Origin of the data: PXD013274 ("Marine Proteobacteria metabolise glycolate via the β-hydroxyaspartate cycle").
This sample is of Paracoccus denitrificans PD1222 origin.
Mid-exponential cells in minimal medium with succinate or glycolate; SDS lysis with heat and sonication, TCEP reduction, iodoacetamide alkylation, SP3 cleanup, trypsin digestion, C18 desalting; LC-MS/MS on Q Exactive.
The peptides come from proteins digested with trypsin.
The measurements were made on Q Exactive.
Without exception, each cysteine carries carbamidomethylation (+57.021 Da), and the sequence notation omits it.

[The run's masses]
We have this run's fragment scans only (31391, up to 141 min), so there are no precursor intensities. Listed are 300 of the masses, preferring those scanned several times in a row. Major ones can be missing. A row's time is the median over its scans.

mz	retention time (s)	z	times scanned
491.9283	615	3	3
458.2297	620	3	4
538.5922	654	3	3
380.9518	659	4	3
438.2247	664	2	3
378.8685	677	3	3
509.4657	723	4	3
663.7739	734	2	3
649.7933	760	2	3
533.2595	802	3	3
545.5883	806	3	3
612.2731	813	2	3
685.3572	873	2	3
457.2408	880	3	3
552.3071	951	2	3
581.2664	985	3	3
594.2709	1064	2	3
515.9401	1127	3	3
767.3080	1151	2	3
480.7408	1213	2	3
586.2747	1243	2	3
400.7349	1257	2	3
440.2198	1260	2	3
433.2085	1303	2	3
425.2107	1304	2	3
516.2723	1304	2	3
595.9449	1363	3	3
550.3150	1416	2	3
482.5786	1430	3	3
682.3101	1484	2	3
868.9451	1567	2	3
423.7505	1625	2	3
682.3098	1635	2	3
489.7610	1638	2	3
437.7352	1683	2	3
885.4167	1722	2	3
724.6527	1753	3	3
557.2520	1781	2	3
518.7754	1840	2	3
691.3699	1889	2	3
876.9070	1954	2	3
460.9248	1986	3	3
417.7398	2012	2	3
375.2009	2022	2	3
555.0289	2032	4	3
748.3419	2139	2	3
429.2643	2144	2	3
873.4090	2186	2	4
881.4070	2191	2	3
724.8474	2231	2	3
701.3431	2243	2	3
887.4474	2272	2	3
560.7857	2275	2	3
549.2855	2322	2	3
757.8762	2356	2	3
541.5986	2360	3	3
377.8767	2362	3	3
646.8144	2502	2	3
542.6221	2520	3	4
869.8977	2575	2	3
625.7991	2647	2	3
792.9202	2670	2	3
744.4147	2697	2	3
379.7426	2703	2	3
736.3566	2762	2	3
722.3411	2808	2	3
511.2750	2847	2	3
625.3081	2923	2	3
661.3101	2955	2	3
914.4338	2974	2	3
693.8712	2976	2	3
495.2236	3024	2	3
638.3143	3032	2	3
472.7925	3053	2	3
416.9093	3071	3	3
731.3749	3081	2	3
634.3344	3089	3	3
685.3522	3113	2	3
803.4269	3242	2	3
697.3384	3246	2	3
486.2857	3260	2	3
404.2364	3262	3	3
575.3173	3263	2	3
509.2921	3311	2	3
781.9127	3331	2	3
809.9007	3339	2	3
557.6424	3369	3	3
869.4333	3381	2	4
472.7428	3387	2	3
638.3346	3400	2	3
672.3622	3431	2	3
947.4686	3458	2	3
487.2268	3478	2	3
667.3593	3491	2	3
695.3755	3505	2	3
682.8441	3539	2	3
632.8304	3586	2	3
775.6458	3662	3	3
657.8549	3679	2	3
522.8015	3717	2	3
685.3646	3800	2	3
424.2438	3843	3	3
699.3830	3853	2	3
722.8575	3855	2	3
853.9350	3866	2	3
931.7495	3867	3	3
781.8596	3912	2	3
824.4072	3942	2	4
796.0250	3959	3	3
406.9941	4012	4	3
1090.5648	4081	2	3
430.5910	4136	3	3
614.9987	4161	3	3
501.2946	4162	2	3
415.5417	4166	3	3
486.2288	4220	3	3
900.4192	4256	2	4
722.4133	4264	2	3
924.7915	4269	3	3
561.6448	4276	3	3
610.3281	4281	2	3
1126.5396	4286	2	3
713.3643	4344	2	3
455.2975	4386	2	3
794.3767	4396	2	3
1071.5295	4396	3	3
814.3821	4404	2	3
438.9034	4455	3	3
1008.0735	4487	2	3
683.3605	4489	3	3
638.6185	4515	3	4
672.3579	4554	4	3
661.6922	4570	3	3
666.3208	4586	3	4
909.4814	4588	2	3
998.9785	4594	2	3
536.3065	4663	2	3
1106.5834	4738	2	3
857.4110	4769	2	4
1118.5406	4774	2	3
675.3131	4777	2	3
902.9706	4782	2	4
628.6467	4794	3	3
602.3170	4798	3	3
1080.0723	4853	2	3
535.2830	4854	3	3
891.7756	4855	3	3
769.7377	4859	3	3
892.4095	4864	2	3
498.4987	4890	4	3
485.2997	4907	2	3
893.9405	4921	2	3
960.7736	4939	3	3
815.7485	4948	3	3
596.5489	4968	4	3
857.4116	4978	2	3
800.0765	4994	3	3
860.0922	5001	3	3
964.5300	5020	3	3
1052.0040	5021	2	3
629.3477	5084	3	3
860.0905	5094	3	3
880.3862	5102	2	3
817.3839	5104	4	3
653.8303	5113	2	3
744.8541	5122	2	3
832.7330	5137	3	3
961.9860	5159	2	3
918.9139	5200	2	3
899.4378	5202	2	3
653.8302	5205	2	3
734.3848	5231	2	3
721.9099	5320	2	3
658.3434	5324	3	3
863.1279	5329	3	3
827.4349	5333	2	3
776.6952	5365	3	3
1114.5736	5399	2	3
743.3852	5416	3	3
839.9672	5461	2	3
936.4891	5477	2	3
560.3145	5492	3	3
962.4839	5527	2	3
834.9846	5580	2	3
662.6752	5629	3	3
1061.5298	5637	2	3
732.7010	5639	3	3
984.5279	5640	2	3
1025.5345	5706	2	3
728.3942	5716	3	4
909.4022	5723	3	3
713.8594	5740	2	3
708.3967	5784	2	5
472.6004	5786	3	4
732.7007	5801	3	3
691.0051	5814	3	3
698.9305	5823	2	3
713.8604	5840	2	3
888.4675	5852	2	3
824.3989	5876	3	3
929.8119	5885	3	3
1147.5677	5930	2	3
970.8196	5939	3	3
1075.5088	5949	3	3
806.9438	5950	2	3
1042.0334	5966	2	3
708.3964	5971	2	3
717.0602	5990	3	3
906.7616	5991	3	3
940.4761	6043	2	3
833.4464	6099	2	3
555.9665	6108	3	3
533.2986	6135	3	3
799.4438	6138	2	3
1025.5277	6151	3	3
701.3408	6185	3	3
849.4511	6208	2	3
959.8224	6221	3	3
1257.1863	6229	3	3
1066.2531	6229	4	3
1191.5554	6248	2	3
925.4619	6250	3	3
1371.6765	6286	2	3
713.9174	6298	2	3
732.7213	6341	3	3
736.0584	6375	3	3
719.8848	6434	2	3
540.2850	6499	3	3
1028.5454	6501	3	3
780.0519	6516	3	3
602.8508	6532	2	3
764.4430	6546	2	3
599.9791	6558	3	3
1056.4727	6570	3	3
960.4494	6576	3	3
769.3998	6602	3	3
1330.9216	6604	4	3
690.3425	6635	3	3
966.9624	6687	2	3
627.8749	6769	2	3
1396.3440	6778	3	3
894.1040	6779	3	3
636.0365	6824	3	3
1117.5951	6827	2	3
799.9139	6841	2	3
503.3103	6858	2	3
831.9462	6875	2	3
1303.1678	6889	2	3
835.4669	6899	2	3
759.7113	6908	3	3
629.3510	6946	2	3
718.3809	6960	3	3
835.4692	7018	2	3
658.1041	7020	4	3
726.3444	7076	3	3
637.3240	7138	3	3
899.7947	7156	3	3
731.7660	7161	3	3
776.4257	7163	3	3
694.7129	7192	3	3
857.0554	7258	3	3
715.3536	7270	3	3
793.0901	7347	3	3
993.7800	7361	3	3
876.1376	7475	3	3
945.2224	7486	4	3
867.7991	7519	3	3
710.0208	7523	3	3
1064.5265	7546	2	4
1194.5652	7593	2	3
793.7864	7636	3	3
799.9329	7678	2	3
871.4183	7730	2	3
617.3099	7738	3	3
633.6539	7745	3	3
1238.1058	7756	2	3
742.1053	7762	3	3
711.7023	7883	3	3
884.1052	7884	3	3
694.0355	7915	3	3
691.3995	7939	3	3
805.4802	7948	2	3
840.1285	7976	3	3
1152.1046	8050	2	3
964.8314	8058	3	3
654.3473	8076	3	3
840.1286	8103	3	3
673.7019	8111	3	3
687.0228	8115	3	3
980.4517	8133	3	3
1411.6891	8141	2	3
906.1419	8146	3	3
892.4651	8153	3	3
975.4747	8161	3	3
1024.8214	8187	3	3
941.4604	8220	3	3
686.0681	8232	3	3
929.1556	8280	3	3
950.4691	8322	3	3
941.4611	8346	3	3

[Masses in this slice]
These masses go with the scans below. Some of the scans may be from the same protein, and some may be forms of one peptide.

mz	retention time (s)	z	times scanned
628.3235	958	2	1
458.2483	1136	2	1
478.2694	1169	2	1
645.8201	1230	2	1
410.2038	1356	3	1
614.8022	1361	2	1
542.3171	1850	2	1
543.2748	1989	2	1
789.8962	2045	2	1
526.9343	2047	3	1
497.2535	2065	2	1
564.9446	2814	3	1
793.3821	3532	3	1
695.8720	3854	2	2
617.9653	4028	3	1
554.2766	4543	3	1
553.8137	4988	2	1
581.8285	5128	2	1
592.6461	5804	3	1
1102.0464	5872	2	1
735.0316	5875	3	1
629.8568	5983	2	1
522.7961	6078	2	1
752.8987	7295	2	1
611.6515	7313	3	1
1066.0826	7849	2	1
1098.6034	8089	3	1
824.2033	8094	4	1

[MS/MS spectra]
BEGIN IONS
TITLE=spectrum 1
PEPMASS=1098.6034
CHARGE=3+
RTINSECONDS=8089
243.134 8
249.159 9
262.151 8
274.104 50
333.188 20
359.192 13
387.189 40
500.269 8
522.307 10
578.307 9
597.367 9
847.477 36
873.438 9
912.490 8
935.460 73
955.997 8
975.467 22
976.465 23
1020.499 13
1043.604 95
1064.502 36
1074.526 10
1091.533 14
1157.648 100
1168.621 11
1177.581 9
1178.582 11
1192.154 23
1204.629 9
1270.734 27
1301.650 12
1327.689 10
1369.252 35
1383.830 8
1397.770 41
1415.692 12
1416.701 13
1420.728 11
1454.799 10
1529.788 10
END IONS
Matches:
1. SADLLGPSGLPYRPCAGVVLINPVGLVFAGQR 0.90
Peak identities: 274.104: b3; 359.192: a4; 387.189: b4; 500.269: b5; 522.307: y10(2+); 578.307: y5; 847.477: y8; 955.997: b19(2+); 1043.604: y10; 1157.648: y11; 1192.154: y22(2+); 1270.734: y12; 1327.689: b13; 1369.252: y26(2+); 1383.830: y13; 1397.770: y27(2+)

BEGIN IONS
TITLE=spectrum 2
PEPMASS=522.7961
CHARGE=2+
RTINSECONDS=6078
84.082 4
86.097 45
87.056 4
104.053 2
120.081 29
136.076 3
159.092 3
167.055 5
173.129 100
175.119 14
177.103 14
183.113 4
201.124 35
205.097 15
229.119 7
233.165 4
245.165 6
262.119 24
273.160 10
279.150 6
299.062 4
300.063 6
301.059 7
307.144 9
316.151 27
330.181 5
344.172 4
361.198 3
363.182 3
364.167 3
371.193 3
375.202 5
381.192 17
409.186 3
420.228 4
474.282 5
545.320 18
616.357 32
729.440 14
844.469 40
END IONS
Matches:
1. SLDLAALWR 0.99
Peak identities: 86.097: imm(L/I); 159.092: imm(W); 173.129: a2; 175.119: y1; 183.113: b2-H2O; 201.124: b2; 229.119: internal LD; 316.151: b3; 344.172: y2-NH3; 361.198: y2; 371.193: internal DLAA; 474.282: y3; 545.320: y4; 616.357: y5; 729.440: y6; 844.469: y7

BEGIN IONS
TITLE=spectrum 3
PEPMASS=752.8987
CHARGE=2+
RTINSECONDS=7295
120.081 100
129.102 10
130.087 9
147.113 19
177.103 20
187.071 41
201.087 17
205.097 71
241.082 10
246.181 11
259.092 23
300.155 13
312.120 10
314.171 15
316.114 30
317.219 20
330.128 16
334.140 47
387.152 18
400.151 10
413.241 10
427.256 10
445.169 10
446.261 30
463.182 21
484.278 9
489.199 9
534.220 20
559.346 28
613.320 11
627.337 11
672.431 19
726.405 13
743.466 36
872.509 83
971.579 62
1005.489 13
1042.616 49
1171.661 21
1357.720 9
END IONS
Matches:
1. FGEEAVEAIIEAVK 0.99
Peak identities: 120.081: imm(F); 129.102: y1-H2O; 130.087: y1-NH3; 147.113: y1; 177.103: a2; 187.071: internal GE; 201.087: internal EA; 205.097: b2; 241.082: internal EE-H2O; 246.181: y2; 259.092: internal EE; 300.155: internal EAV; 312.120: internal EEA-H2O; 314.171: internal EAI; 316.114: internal GEE; 317.219: y3; 330.128: internal EEA; 334.140: b3; 387.152: internal GEEA; 413.241: internal VEAI; 427.256: internal EAII; 445.169: b4-H2O; 446.261: y4; 463.182: b4; 534.220: b5; 559.346: y5; 672.431: y6; 743.466: y7; 872.509: y8; 971.579: y9; 1042.616: y10; 1171.661: y11; 1357.720: y13

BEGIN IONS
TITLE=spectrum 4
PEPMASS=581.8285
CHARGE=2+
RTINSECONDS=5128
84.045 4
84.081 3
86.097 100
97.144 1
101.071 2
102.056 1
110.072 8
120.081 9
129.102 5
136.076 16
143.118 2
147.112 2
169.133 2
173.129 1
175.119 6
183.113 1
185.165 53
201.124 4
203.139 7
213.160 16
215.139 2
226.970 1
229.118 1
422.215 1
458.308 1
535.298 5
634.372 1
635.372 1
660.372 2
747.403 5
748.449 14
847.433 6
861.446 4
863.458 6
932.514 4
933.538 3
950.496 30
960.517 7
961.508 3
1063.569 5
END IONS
Matches:
1. VLSDFREILA 0.99
Peak identities: 84.045: imm(E-H2O); 86.097: imm(L/I); 102.056: imm(E); 120.081: imm(F); 173.129: internal LS-CO; 183.113: internal LS-H2O; 185.165: a2; 201.124: internal LS; 203.139: y2; 213.160: b2; 847.433: b7; 863.458: y7; 950.496: y8; 960.517: b8

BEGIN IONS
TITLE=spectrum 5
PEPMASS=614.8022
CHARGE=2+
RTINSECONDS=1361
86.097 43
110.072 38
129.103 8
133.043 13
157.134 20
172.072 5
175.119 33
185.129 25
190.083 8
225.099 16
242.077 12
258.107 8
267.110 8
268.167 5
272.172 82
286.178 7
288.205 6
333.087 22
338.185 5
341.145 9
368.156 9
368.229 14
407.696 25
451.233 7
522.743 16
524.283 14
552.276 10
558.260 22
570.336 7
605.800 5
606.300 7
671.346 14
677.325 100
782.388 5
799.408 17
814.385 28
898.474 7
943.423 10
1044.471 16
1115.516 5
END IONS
Matches:
1. IATEHPEFER 0.99
Peak identities: 86.097: imm(L/I); 110.072: imm(H); 157.134: a2; 175.119: y1; 185.129: b2; 267.110: internal EH; 268.167: b3-H2O; 286.178: b3; 368.156: internal TEH; 407.696: y6(2+); 451.233: y3; 522.743: y8(2+); 524.283: a5; 552.276: b5; 558.260: y9(2+); 605.800: parent-H2O(2+); 606.300: parent-H2O(2+) 13C; 677.325: y5; 814.385: y6; 943.423: y7; 1044.471: y8; 1115.516: y9
Apparently also in the isolation window: DGCVQGNLDPR, charge 2, m/z 615.78; its peaks: 272.172: y2; 333.087: b3; 671.346: y6; 799.408: y7; 898.474: y8

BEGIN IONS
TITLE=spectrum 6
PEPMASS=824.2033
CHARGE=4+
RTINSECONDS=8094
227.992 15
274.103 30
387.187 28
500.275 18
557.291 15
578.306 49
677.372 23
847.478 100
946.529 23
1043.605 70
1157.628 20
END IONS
The same neutral mass as scan 1, at another charge and at about the same time. The peaks in common include scan 1's b3, b4, b5, y5, y8, y10 and y11.
Matches:
1. SADLLGPSGLPYRPCAGVVLINPVGLVFAGQR 0.90
Peak identities: 274.103: b3; 387.187: b4; 500.275: b5; 557.291: b6; 578.306: y5; 677.372: y6; 847.478: y8; 1043.605: y10; 1157.628: y11

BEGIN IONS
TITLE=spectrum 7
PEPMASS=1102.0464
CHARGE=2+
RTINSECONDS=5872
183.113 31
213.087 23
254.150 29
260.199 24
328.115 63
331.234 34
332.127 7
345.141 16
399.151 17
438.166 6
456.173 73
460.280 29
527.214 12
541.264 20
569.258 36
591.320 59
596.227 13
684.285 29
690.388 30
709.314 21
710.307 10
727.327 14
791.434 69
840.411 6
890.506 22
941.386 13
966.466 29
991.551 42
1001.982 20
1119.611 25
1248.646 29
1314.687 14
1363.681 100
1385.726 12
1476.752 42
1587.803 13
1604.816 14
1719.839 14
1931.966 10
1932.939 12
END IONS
Matches:
1. ISAPDDQIDEQTVTVMEALK 0.99
Peak identities: 183.113: b2-H2O; 213.087: internal PD; 254.150: b3-H2O; 260.199: y2; 328.115: internal PDD; 331.234: y3; 332.127: internal MEA; 399.151: internal APDD; 456.173: internal PDDQ; 460.280: y4; 569.258: internal PDDQI; 591.320: y5; 684.285: internal PDDQID; 690.388: y6; 709.314: b7-H2O; 710.307: b7-NH3; 727.327: b7; 791.434: y7; 840.411: b8; 890.506: y8; 966.466: y17(2+); 991.551: y9; 1001.982: y18(2+); 1119.611: y10; 1248.646: y11; 1363.681: y12; 1476.752: y13; 1587.803: y14-NH3; 1604.816: y14; 1719.839: y15

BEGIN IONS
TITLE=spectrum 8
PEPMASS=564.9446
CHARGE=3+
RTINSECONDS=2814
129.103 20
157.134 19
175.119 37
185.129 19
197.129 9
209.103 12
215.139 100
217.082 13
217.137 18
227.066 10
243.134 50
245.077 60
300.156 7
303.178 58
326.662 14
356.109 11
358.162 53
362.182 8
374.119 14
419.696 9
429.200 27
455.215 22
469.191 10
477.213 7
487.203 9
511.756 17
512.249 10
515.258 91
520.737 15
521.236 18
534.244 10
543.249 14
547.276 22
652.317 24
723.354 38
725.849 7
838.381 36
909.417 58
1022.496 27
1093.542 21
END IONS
Matches:
1. IEDELALADAHPDGAR 0.90
Peak identities: 157.134: internal LA-CO; 175.119: y1; 185.129: internal LA; 209.103: internal AH; 215.139: a2; 217.082: internal ED-CO; 227.066: internal ED-H2O; 243.134: b2; 245.077: internal ED; 300.156: internal LAD; 303.178: y3; 326.662: y6(2+); 356.109: internal EDE-H2O; 358.162: b3; 362.182: y7(2+); 374.119: internal EDE; 419.696: y8(2+); 429.200: internal DELA; 455.215: y9(2+); 469.191: b4-H2O; 487.203: b4; 511.756: y10(2+); 515.258: y5; 547.276: y11(2+); 652.317: y6; 723.354: y7; 725.849: y14(2+); 838.381: y8; 909.417: y9; 1022.496: y10; 1093.542: y11

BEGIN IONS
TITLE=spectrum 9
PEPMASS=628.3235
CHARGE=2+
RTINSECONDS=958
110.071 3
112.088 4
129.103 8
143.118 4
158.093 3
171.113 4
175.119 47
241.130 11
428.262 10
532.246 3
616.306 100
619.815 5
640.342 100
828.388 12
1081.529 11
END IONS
Matches:
1. GLTRPDPAGTDR 0.90
Peak identities: 112.088: imm(R-NH3); 143.118: a2; 158.093: y1-NH3; 171.113: b2; 175.119: y1; 428.262: b4; 616.306: y6; 619.815: parent-NH3(2+); 640.342: b6; 828.388: y8; 1081.529: b11

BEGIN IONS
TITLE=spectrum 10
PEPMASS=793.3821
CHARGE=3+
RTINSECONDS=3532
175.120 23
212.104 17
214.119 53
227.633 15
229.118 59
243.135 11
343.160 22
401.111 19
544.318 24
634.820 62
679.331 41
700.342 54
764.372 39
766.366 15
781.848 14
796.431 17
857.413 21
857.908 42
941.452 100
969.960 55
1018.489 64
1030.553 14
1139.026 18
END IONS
Matches:
1. IDNPGPAWQMPQGGIDRGESPR 0.90
Peak identities: 175.120: y1; 212.104: internal NP; 229.118: b2; 343.160: b3; 634.820: y12(2+); 679.331: y19(3+); 700.342: y13(2+); 764.372: y14(2+); 857.413: y15(2+); 857.908: y15(2+) 13C; 941.452: y17(2+); 969.960: y18(2+); 1018.489: y19(2+)

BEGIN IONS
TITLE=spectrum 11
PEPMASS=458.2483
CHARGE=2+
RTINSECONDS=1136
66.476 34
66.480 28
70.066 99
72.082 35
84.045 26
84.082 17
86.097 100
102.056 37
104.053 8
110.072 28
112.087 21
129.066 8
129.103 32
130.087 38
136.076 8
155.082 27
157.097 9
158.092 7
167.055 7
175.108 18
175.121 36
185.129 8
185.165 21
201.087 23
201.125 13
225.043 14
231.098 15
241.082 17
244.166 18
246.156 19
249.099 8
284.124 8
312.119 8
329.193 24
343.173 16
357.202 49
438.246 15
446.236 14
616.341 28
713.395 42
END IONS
Matches:
1. TTPGIAEAR 0.99
Peak identities: 70.066: imm(P); 84.045: imm(E-H2O); 86.097: imm(L/I); 102.056: imm(E); 112.087: imm(R-NH3); 155.082: internal PG; 158.092: y1-NH3; 175.108: a2; 175.121: y1; 185.129: internal IA; 201.087: internal AE; 246.156: y2; 357.202: y7(2+); 446.236: y4; 616.341: y6; 713.395: y7

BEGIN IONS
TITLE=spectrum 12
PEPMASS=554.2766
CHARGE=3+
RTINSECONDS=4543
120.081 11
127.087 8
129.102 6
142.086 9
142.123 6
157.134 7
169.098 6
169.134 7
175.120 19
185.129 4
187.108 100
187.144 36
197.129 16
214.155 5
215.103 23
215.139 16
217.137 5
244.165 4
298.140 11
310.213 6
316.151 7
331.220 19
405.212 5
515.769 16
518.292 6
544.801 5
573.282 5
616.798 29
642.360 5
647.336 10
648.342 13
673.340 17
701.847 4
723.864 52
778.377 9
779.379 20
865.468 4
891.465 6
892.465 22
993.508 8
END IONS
Matches:
1. DVTLSDVENELDRR 0.99
Peak identities: 175.120: y1; 187.108: a2; 187.144: internal TL-CO; 197.129: internal TL-H2O; 215.103: b2; 215.139: internal TL; 298.140: b3-H2O; 316.151: b3; 331.220: y2; 515.769: y8(2+); 573.282: y9(2+); 616.798: y10(2+); 673.340: y11(2+); 723.864: y12(2+)

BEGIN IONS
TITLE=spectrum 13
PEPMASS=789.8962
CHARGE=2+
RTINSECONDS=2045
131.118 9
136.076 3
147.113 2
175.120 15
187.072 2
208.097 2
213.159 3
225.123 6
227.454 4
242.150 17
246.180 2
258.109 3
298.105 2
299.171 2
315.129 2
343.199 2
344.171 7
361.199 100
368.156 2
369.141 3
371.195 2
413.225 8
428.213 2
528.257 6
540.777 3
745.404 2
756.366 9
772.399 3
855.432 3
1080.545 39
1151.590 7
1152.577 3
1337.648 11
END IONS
Matches:
1. LQGEAPGAVLDDHTR 0.99
Peak identities: 175.120: y1; 187.072: internal GE; 213.159: internal VL; 225.123: b2-NH3; 242.150: b2; 258.109: internal GEA; 299.171: b3; 315.129: internal QGE; 413.225: y3; 428.213: b4; 528.257: y4; 540.777: y10(2+); 756.366: y6; 855.432: y7; 1080.545: y10; 1151.590: y11; 1337.648: y13

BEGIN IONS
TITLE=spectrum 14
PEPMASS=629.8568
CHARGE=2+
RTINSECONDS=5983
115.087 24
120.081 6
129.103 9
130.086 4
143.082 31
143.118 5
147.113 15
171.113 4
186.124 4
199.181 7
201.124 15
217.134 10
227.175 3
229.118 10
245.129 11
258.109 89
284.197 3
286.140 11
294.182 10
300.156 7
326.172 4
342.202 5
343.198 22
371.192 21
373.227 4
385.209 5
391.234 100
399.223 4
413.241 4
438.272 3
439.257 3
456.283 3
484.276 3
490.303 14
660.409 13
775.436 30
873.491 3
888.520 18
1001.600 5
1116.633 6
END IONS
Matches:
1. AADLIDGIVPFK 0.99
Peak identities: 115.087: a2; 120.081: imm(F); 129.103: y1-H2O; 130.086: y1-NH3; 143.082: b2; 143.118: internal GI-CO; 147.113: y1; 171.113: internal GI; 199.181: internal LI-CO; 201.124: internal DL-CO; 217.134: internal PF-CO; 227.175: internal LI; 229.118: internal DL; 245.129: internal PF; 258.109: b3; 286.140: internal IDG; 294.182: y2; 300.156: internal ADL; 342.202: internal DLI; 343.198: a4; 371.192: b4; 373.227: y3-H2O; 385.209: internal DGIV; 391.234: y3; 399.223: internal LIDG; 413.241: internal ADLI; 456.283: a5; 484.276: b5; 490.303: y4; 660.409: y6; 775.436: y7; 888.520: y8; 1001.600: y9; 1116.633: y10

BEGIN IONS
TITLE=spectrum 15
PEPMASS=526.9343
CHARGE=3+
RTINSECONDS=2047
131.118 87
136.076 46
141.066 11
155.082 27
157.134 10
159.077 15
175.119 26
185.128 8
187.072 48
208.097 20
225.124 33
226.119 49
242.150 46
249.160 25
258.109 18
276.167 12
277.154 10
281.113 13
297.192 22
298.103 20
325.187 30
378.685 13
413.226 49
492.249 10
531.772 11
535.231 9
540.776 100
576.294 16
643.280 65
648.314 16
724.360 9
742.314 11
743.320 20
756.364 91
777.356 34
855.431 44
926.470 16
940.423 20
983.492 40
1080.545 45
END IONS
The same neutral mass as scan 13, at another charge and at about the same time. The peaks in common include scan 13's b2, y1, y3, y6, y7, y10 and y10(2+).
Matches:
1. LQGEAPGAVLDDHTR 0.99
Peak identities: 155.082: internal PG; 159.077: internal GE-CO; 175.119: y1; 187.072: internal GE; 225.124: b2-NH3; 226.119: internal APG; 242.150: b2; 258.109: internal GEA; 276.167: y2; 325.187: internal PGAV; 378.685: y6(2+); 413.226: y3; 492.249: y9(2+); 531.772: y10-H2O(2+); 540.776: y10(2+); 576.294: y11(2+); 643.280: y5; 724.360: b8; 756.364: y6; 855.431: y7; 926.470: y8; 983.492: y9; 1080.545: y10

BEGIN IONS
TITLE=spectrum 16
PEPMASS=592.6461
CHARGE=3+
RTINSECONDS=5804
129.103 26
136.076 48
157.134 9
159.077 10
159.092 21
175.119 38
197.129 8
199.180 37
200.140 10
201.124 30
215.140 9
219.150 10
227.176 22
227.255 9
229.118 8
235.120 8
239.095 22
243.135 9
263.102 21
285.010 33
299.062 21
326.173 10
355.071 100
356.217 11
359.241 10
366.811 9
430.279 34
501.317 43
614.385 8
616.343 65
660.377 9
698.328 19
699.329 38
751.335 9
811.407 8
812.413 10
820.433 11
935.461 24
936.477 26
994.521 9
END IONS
Matches:
1. LIEITEAADGFDAAALR 0.99
Peak identities: 175.119: y1; 199.180: a2; 227.176: b2; 356.217: b3; 359.241: y3; 430.279: y4; 501.317: y5; 616.343: y6; 820.433: y8; 935.461: y9

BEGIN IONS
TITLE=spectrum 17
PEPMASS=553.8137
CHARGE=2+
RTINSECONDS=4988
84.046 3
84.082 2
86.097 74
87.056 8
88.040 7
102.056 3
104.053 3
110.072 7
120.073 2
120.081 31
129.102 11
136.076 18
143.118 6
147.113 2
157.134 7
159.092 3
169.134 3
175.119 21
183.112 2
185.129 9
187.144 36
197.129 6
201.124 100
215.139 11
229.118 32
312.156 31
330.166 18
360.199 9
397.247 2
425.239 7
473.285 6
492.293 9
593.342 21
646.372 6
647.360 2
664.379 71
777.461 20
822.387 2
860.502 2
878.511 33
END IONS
Matches:
1. DITIATAFVR 0.99
Peak identities: 86.097: imm(L/I); 88.040: a1; 120.081: imm(F); 157.134: internal IA-CO; 175.119: y1; 185.129: internal IA; 187.144: internal IT-CO; 197.129: internal IT-H2O; 201.124: a2; 215.139: internal IT; 229.118: b2; 312.156: b3-H2O; 330.166: b3; 425.239: b4-H2O; 492.293: y4; 593.342: y5; 646.372: y6-H2O; 664.379: y6; 777.461: y7; 860.502: y8-H2O; 878.511: y8

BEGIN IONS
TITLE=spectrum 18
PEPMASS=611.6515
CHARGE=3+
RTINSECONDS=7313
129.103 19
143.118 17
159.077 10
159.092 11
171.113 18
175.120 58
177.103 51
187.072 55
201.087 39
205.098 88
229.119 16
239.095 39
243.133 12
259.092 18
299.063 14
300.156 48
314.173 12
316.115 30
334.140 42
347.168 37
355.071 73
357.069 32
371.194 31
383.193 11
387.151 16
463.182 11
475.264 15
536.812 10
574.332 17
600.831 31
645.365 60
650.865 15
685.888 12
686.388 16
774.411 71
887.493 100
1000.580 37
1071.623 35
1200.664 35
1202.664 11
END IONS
Compared with scan 3, this peptide measures about 328.15 Da heavier. Shared peaks include that scan's b2, b3 and b4. Moved by the same mass: scan 3's y1 to 475.264 (y4 here), y2 to 574.332 (y5 here), y3 to 645.365 (y6 here), y4 to 774.411 (y7 here), y5 to 887.493 (y8 here).
Matches:
1. FGEEAVEAIIEAVKGDR 0.99
Peak identities: 143.118: internal AV-CO; 159.077: internal GE-CO; 171.113: internal AV; 175.120: y1; 177.103: a2; 187.072: internal GE; 201.087: internal EA; 205.098: b2; 229.119: internal VE; 243.133: internal IE; 259.092: internal EE; 300.156: internal EAV; 314.173: internal EAI; 316.115: internal GEE; 334.140: b3; 347.168: y3; 371.194: internal AVEA; 387.151: internal GEEA; 463.182: b4; 475.264: y4; 574.332: y5; 600.831: y11(2+); 645.365: y6; 685.888: y13(2+); 686.388: y13(2+) 13C; 774.411: y7; 887.493: y8; 1000.580: y9; 1071.623: y10; 1200.664: y11

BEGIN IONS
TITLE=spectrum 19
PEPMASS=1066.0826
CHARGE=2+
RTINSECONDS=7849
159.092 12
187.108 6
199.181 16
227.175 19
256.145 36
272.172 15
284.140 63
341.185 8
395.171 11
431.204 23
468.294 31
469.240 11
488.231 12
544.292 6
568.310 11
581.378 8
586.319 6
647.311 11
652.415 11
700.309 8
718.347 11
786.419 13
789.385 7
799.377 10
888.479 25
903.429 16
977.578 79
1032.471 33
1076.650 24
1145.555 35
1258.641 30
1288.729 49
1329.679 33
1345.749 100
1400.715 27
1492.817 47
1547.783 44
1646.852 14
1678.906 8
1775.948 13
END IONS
Matches:
1. LLEPWFGPDVPVEALPVPR 0.99
Peak identities: 159.092: imm(W); 199.181: a2; 227.175: b2; 256.145: internal PW-CO; 272.172: y2; 284.140: internal PW; 468.294: y4; 488.231: internal PWFG; 581.378: y5; 652.415: y6; 700.309: internal PWFGPD; 786.419: b6; 888.479: y16(2+); 977.578: y9; 1076.650: y10; 1288.729: y12; 1345.749: y13; 1492.817: y14; 1678.906: y15; 1775.948: y16
Apparently also in the isolation window: SVATQVFAALLENAASEQGAR, charge 2, m/z 1067.04; its peaks: 187.108: b2; 586.319: b6; 647.311: y6; 718.347: y7; 789.385: y8; 903.429: y9; 1032.471: y10; 1145.555: y11; 1258.641: y12; 1329.679: y13; 1400.715: y14; 1547.783: y15; 1646.852: y16

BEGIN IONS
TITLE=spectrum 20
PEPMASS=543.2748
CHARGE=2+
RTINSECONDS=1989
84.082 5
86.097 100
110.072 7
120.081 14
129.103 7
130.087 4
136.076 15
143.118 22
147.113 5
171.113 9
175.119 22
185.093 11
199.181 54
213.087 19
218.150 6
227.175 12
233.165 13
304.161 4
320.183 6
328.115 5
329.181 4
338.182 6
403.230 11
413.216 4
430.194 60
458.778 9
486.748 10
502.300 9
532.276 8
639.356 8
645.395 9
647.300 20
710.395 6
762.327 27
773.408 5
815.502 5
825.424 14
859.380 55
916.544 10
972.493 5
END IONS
Matches:
1. LLPDDEVER 0.99
Peak identities: 86.097: imm(L/I); 175.119: y1; 185.093: internal PD-CO; 199.181: a2; 213.087: internal PD; 227.175: b2; 304.161: y2; 328.115: internal PDD; 403.230: y3; 430.194: y7(2+); 532.276: y4; 647.300: y5; 762.327: y6; 859.380: y7

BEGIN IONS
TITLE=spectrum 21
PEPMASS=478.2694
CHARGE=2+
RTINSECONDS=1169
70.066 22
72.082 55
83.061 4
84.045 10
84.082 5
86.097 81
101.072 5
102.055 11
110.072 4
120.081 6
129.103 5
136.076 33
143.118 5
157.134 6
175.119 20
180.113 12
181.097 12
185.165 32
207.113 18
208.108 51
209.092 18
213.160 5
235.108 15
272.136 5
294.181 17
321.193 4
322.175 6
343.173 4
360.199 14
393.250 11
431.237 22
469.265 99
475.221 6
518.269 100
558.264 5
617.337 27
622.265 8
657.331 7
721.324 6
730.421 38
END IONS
Matches:
1. QPLVSAANR 0.99
Peak identities: 70.066: imm(P); 72.082: imm(V); 84.045: imm(Q-NH3); 86.097: imm(L/I); 101.072: a1; 175.119: y1; 185.165: internal LV-CO; 208.108: b2-H2O; 209.092: b2-NH3; 213.160: internal LV; 272.136: y2-NH3; 321.193: b3-H2O; 322.175: b3-NH3; 343.173: y3-NH3; 360.199: y3; 431.237: y4; 469.265: parent-H2O(2+); 518.269: y5; 617.337: y6; 730.421: y7

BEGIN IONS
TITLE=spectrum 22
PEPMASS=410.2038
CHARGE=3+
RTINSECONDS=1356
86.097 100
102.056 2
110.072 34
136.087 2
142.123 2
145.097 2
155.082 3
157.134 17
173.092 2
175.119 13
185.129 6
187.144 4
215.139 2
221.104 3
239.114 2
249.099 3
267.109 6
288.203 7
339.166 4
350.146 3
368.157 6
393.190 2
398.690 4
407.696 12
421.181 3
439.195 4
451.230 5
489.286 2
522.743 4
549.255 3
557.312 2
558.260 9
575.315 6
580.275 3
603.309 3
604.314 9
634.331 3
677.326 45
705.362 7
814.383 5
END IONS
The same neutral mass as scan 5, in a different charge state and at about the same time. Shared peaks include that scan's b2, y1, y3, y5, y6, y6(2+), y8(2+) and y9(2+).
Matches:
1. IATEHPEFER 0.99
Peak identities: 86.097: imm(L/I); 102.056: imm(E); 110.072: imm(H); 145.097: internal AT-CO; 155.082: internal AT-H2O; 157.134: a2; 173.092: internal AT; 175.119: y1; 185.129: b2; 239.114: internal EH-CO; 249.099: internal EH-H2O; 267.109: internal EH; 339.166: y5(2+); 350.146: internal TEH-H2O; 368.157: internal TEH; 398.690: y6-H2O(2+); 407.696: y6(2+); 439.195: internal ATEH; 451.230: y3; 522.743: y8(2+); 549.255: y9-H2O(2+); 558.260: y9(2+); 580.275: y4; 677.326: y5; 814.383: y6

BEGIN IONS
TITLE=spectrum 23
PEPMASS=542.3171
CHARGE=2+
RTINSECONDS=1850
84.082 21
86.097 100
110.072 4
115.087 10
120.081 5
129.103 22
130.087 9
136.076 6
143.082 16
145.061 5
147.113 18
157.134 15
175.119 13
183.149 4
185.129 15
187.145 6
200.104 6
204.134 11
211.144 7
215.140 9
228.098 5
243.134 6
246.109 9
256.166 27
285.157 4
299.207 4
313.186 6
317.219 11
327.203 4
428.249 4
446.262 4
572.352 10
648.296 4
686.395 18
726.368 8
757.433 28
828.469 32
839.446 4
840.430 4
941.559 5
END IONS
Matches:
1. AALAANGQVIR 0.99
Peak identities: 86.097: imm(L/I); 115.087: a2; 143.082: b2; 157.134: internal AL-CO; 175.119: y1; 185.129: internal AL; 256.166: b3; 285.157: internal GQV; 299.207: a4; 327.203: b4; 572.352: y5; 686.395: y6; 757.433: y7; 828.469: y8; 941.559: y9

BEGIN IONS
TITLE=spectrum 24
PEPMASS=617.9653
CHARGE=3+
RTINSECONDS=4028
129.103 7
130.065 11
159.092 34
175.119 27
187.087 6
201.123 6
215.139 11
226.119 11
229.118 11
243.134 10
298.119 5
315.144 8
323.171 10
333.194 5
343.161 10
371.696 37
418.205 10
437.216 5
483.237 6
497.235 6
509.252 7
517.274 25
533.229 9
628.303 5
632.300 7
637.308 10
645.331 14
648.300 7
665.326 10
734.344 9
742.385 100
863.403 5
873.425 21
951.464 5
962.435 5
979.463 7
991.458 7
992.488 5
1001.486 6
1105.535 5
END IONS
Against scan 10, the neutral mass is about 526.25 Da lighter. Shared peaks include that scan's b2, b3 and y1. Shifted by that mass, divided by the ion's charge: that scan's y12(2+) to 371.696 (y7(2+) here), y13(2+) to 437.216 (y8(2+) here).
Matches:
1. IDNPGPAWQMPQGGIDR 0.99
Peak identities: 159.092: imm(W); 175.119: y1; 201.123: a2; 226.119: internal PQ; 229.118: b2; 315.144: internal WQ; 323.171: y6(2+); 343.161: b3; 371.696: y7(2+); 437.216: y8(2+); 483.237: internal PAWQ; 497.235: b5; 509.252: internal PGPAW; 517.274: y5; 628.303: y6-NH3; 637.308: internal PGPAWQ; 645.331: y6; 648.300: b7-NH3; 665.326: b7; 742.385: y7; 873.425: y8; 951.464: a9; 962.435: b9-NH3; 979.463: b9; 1001.486: y9

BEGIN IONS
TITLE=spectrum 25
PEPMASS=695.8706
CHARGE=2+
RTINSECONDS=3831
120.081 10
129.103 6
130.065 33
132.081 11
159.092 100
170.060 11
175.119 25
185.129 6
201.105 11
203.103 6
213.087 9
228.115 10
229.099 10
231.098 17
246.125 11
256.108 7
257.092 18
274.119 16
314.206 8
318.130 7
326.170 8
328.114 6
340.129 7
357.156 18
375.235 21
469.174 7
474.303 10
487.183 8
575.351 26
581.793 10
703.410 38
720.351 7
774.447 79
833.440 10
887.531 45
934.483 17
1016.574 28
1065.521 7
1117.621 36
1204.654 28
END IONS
Matches:
1. WSTELAQTVTVR 0.99
Peak identities: 159.092: imm(W); 175.119: y1; 185.129: internal LA; 203.103: internal TE-CO; 213.087: internal TE-H2O; 231.098: internal TE; 246.125: a2; 256.108: b2-H2O; 274.119: b2; 318.130: internal STE; 357.156: b3-H2O; 375.235: y3; 474.303: y4; 575.351: y5; 703.410: y6; 774.447: y7; 887.531: y8; 1016.574: y9; 1117.621: y10; 1204.654: y11

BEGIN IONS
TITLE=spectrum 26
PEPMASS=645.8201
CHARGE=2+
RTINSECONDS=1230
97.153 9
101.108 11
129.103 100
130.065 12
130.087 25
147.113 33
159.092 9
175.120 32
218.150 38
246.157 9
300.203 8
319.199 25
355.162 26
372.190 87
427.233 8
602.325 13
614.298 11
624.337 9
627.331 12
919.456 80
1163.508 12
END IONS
Matches:
1. KGADPETSWTAK 0.90
Peak identities: 101.108: a1; 129.103: y1-H2O; 130.087: y1-NH3; 147.113: y1; 159.092: imm(W); 218.150: y2; 319.199: y3; 355.162: b4-NH3; 372.190: b4; 919.456: y8

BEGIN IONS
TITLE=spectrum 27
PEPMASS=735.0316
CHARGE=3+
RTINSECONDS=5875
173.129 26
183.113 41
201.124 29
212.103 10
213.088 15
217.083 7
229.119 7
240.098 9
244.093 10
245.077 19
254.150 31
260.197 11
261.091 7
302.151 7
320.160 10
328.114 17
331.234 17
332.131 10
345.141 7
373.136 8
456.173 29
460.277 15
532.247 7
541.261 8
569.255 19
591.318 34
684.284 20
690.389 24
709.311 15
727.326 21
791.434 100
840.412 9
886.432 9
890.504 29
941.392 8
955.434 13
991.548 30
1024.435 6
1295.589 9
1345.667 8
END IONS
Same neutral mass as scan 7, at another charge and at about the same time. Shared peaks include that scan's y2, y3, y4, y5, y6, y7, y8 and y9.
Matches:
1. ISAPDDQIDEQTVTVMEALK 0.99
Peak identities: 173.129: a2; 183.113: b2-H2O; 201.124: b2; 213.088: internal PD; 217.083: internal DE-CO; 229.119: internal ID; 244.093: internal DQ; 245.077: internal DE; 254.150: b3-H2O; 260.197: y2; 261.091: internal ME; 328.114: internal PDD; 331.234: y3; 332.131: internal MEA; 373.136: internal DEQ; 456.173: internal PDDQ; 460.277: y4; 569.255: internal PDDQI; 591.318: y5; 684.284: internal PDDQID; 690.389: y6; 709.311: b7-H2O; 727.326: b7; 791.434: y7; 840.412: b8; 890.504: y8; 955.434: b9; 991.548: y9; 1345.667: y12-H2O

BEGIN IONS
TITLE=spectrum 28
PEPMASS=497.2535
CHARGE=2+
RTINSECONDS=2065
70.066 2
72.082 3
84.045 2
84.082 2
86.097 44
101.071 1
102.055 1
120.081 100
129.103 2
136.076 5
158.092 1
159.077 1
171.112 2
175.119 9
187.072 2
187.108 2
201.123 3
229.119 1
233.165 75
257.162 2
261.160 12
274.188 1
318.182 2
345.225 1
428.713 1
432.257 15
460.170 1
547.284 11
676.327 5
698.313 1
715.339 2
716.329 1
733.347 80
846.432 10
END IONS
Matches:
1. FLGEDSAVR 0.99
Peak identities: 72.082: imm(V); 84.045: imm(E-H2O); 86.097: imm(L/I); 102.055: imm(E); 120.081: imm(F); 158.092: y1-NH3; 159.077: internal SA; 171.112: internal LG; 175.119: y1; 187.072: internal GE; 233.165: a2; 257.162: y2-NH3; 261.160: b2; 274.188: y2; 318.182: b3; 345.225: y3; 432.257: y4; 547.284: y5; 676.327: y6; 715.339: y7-H2O; 733.347: y7; 846.432: y8

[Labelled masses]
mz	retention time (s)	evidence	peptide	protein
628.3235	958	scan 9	GLTRPDPAGTDR	Cell division protein FtsX (A1B3L4)
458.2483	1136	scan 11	TTPGIAEAR	Cell division protein FtsX (A1B3L4)
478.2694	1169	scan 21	QPLVSAANR	Cell division protein FtsX (A1B3L4)
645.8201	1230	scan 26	KGADPETSWTAK	hisE
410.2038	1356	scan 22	IATEHPEFER	rppH
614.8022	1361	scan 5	IATEHPEFER	rppH
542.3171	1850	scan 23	AALAANGQVIR	Cell division protein FtsX (A1B3L4)
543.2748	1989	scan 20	LLPDDEVER	Cell division protein FtsX (A1B3L4)
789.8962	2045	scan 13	LQGEAPGAVLDDHTR	Cell division protein FtsX (A1B3L4)
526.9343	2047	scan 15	LQGEAPGAVLDDHTR	Cell division protein FtsX (A1B3L4)
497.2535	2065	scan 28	FLGEDSAVR	rppH
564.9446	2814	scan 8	IEDELALADAHPDGAR	-
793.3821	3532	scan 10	IDNPGPAWQMPQGGIDRGESPR	rppH
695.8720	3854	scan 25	WSTELAQTVTVR	Cell division protein FtsX (A1B3L4)
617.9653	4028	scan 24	IDNPGPAWQMPQGGIDR	rppH
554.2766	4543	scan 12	DVTLSDVENELDRR	hisE
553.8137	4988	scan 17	DITIATAFVR	Cell division protein FtsX (A1B3L4)
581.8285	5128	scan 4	VLSDFREILA	rppH
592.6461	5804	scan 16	LIEITEAADGFDAAALR	Cell division protein FtsX (A1B3L4)
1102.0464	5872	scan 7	ISAPDDQIDEQTVTVMEALK	Cell division protein FtsX (A1B3L4)
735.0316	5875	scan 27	ISAPDDQIDEQTVTVMEALK	Cell division protein FtsX (A1B3L4)
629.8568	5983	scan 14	AADLIDGIVPFK	rppH
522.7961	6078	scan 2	SLDLAALWR	Cell division protein FtsX (A1B3L4)
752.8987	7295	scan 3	FGEEAVEAIIEAVK	hisE
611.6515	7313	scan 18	FGEEAVEAIIEAVKGDR	hisE
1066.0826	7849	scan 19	LLEPWFGPDVPVEALPVPR	Cell division protein FtsX (A1B3L4)
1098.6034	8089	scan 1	SADLLGPSGLPYRPCAGVVLINPVGLVFAGQR	rppH
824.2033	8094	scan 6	SADLLGPSGLPYRPCAGVVLINPVGLVFAGQR	rppH

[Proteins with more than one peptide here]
- Scans 1, 4, 5, 6, 10, 14, 22, 24 and 28: 7 peptides of RNA pyrophosphohydrolase (rppH, A1B502). These scans cover residues 2-55, 112-130, 136-147 and 154-163 of its 163 residues.
- Scans 2, 7, 9, 11, 13, 15, 16, 17, 19, 20, 21, 23, 25 and 27: 12 peptides of Cell division protein FtsX (Pden_2016, A1B3L4). These scans cover residues 8-28, 68-153, 156-170, 173-181, 207-217 and 226-235 of its 309 residues.
- Scans 3, 12, 18 and 26: 4 peptides of Phosphoribosyl-ATP pyrophosphatase (hisE, A1B389). These scans cover residues 20-31, 44-60 and 82-95 of its 108 residues.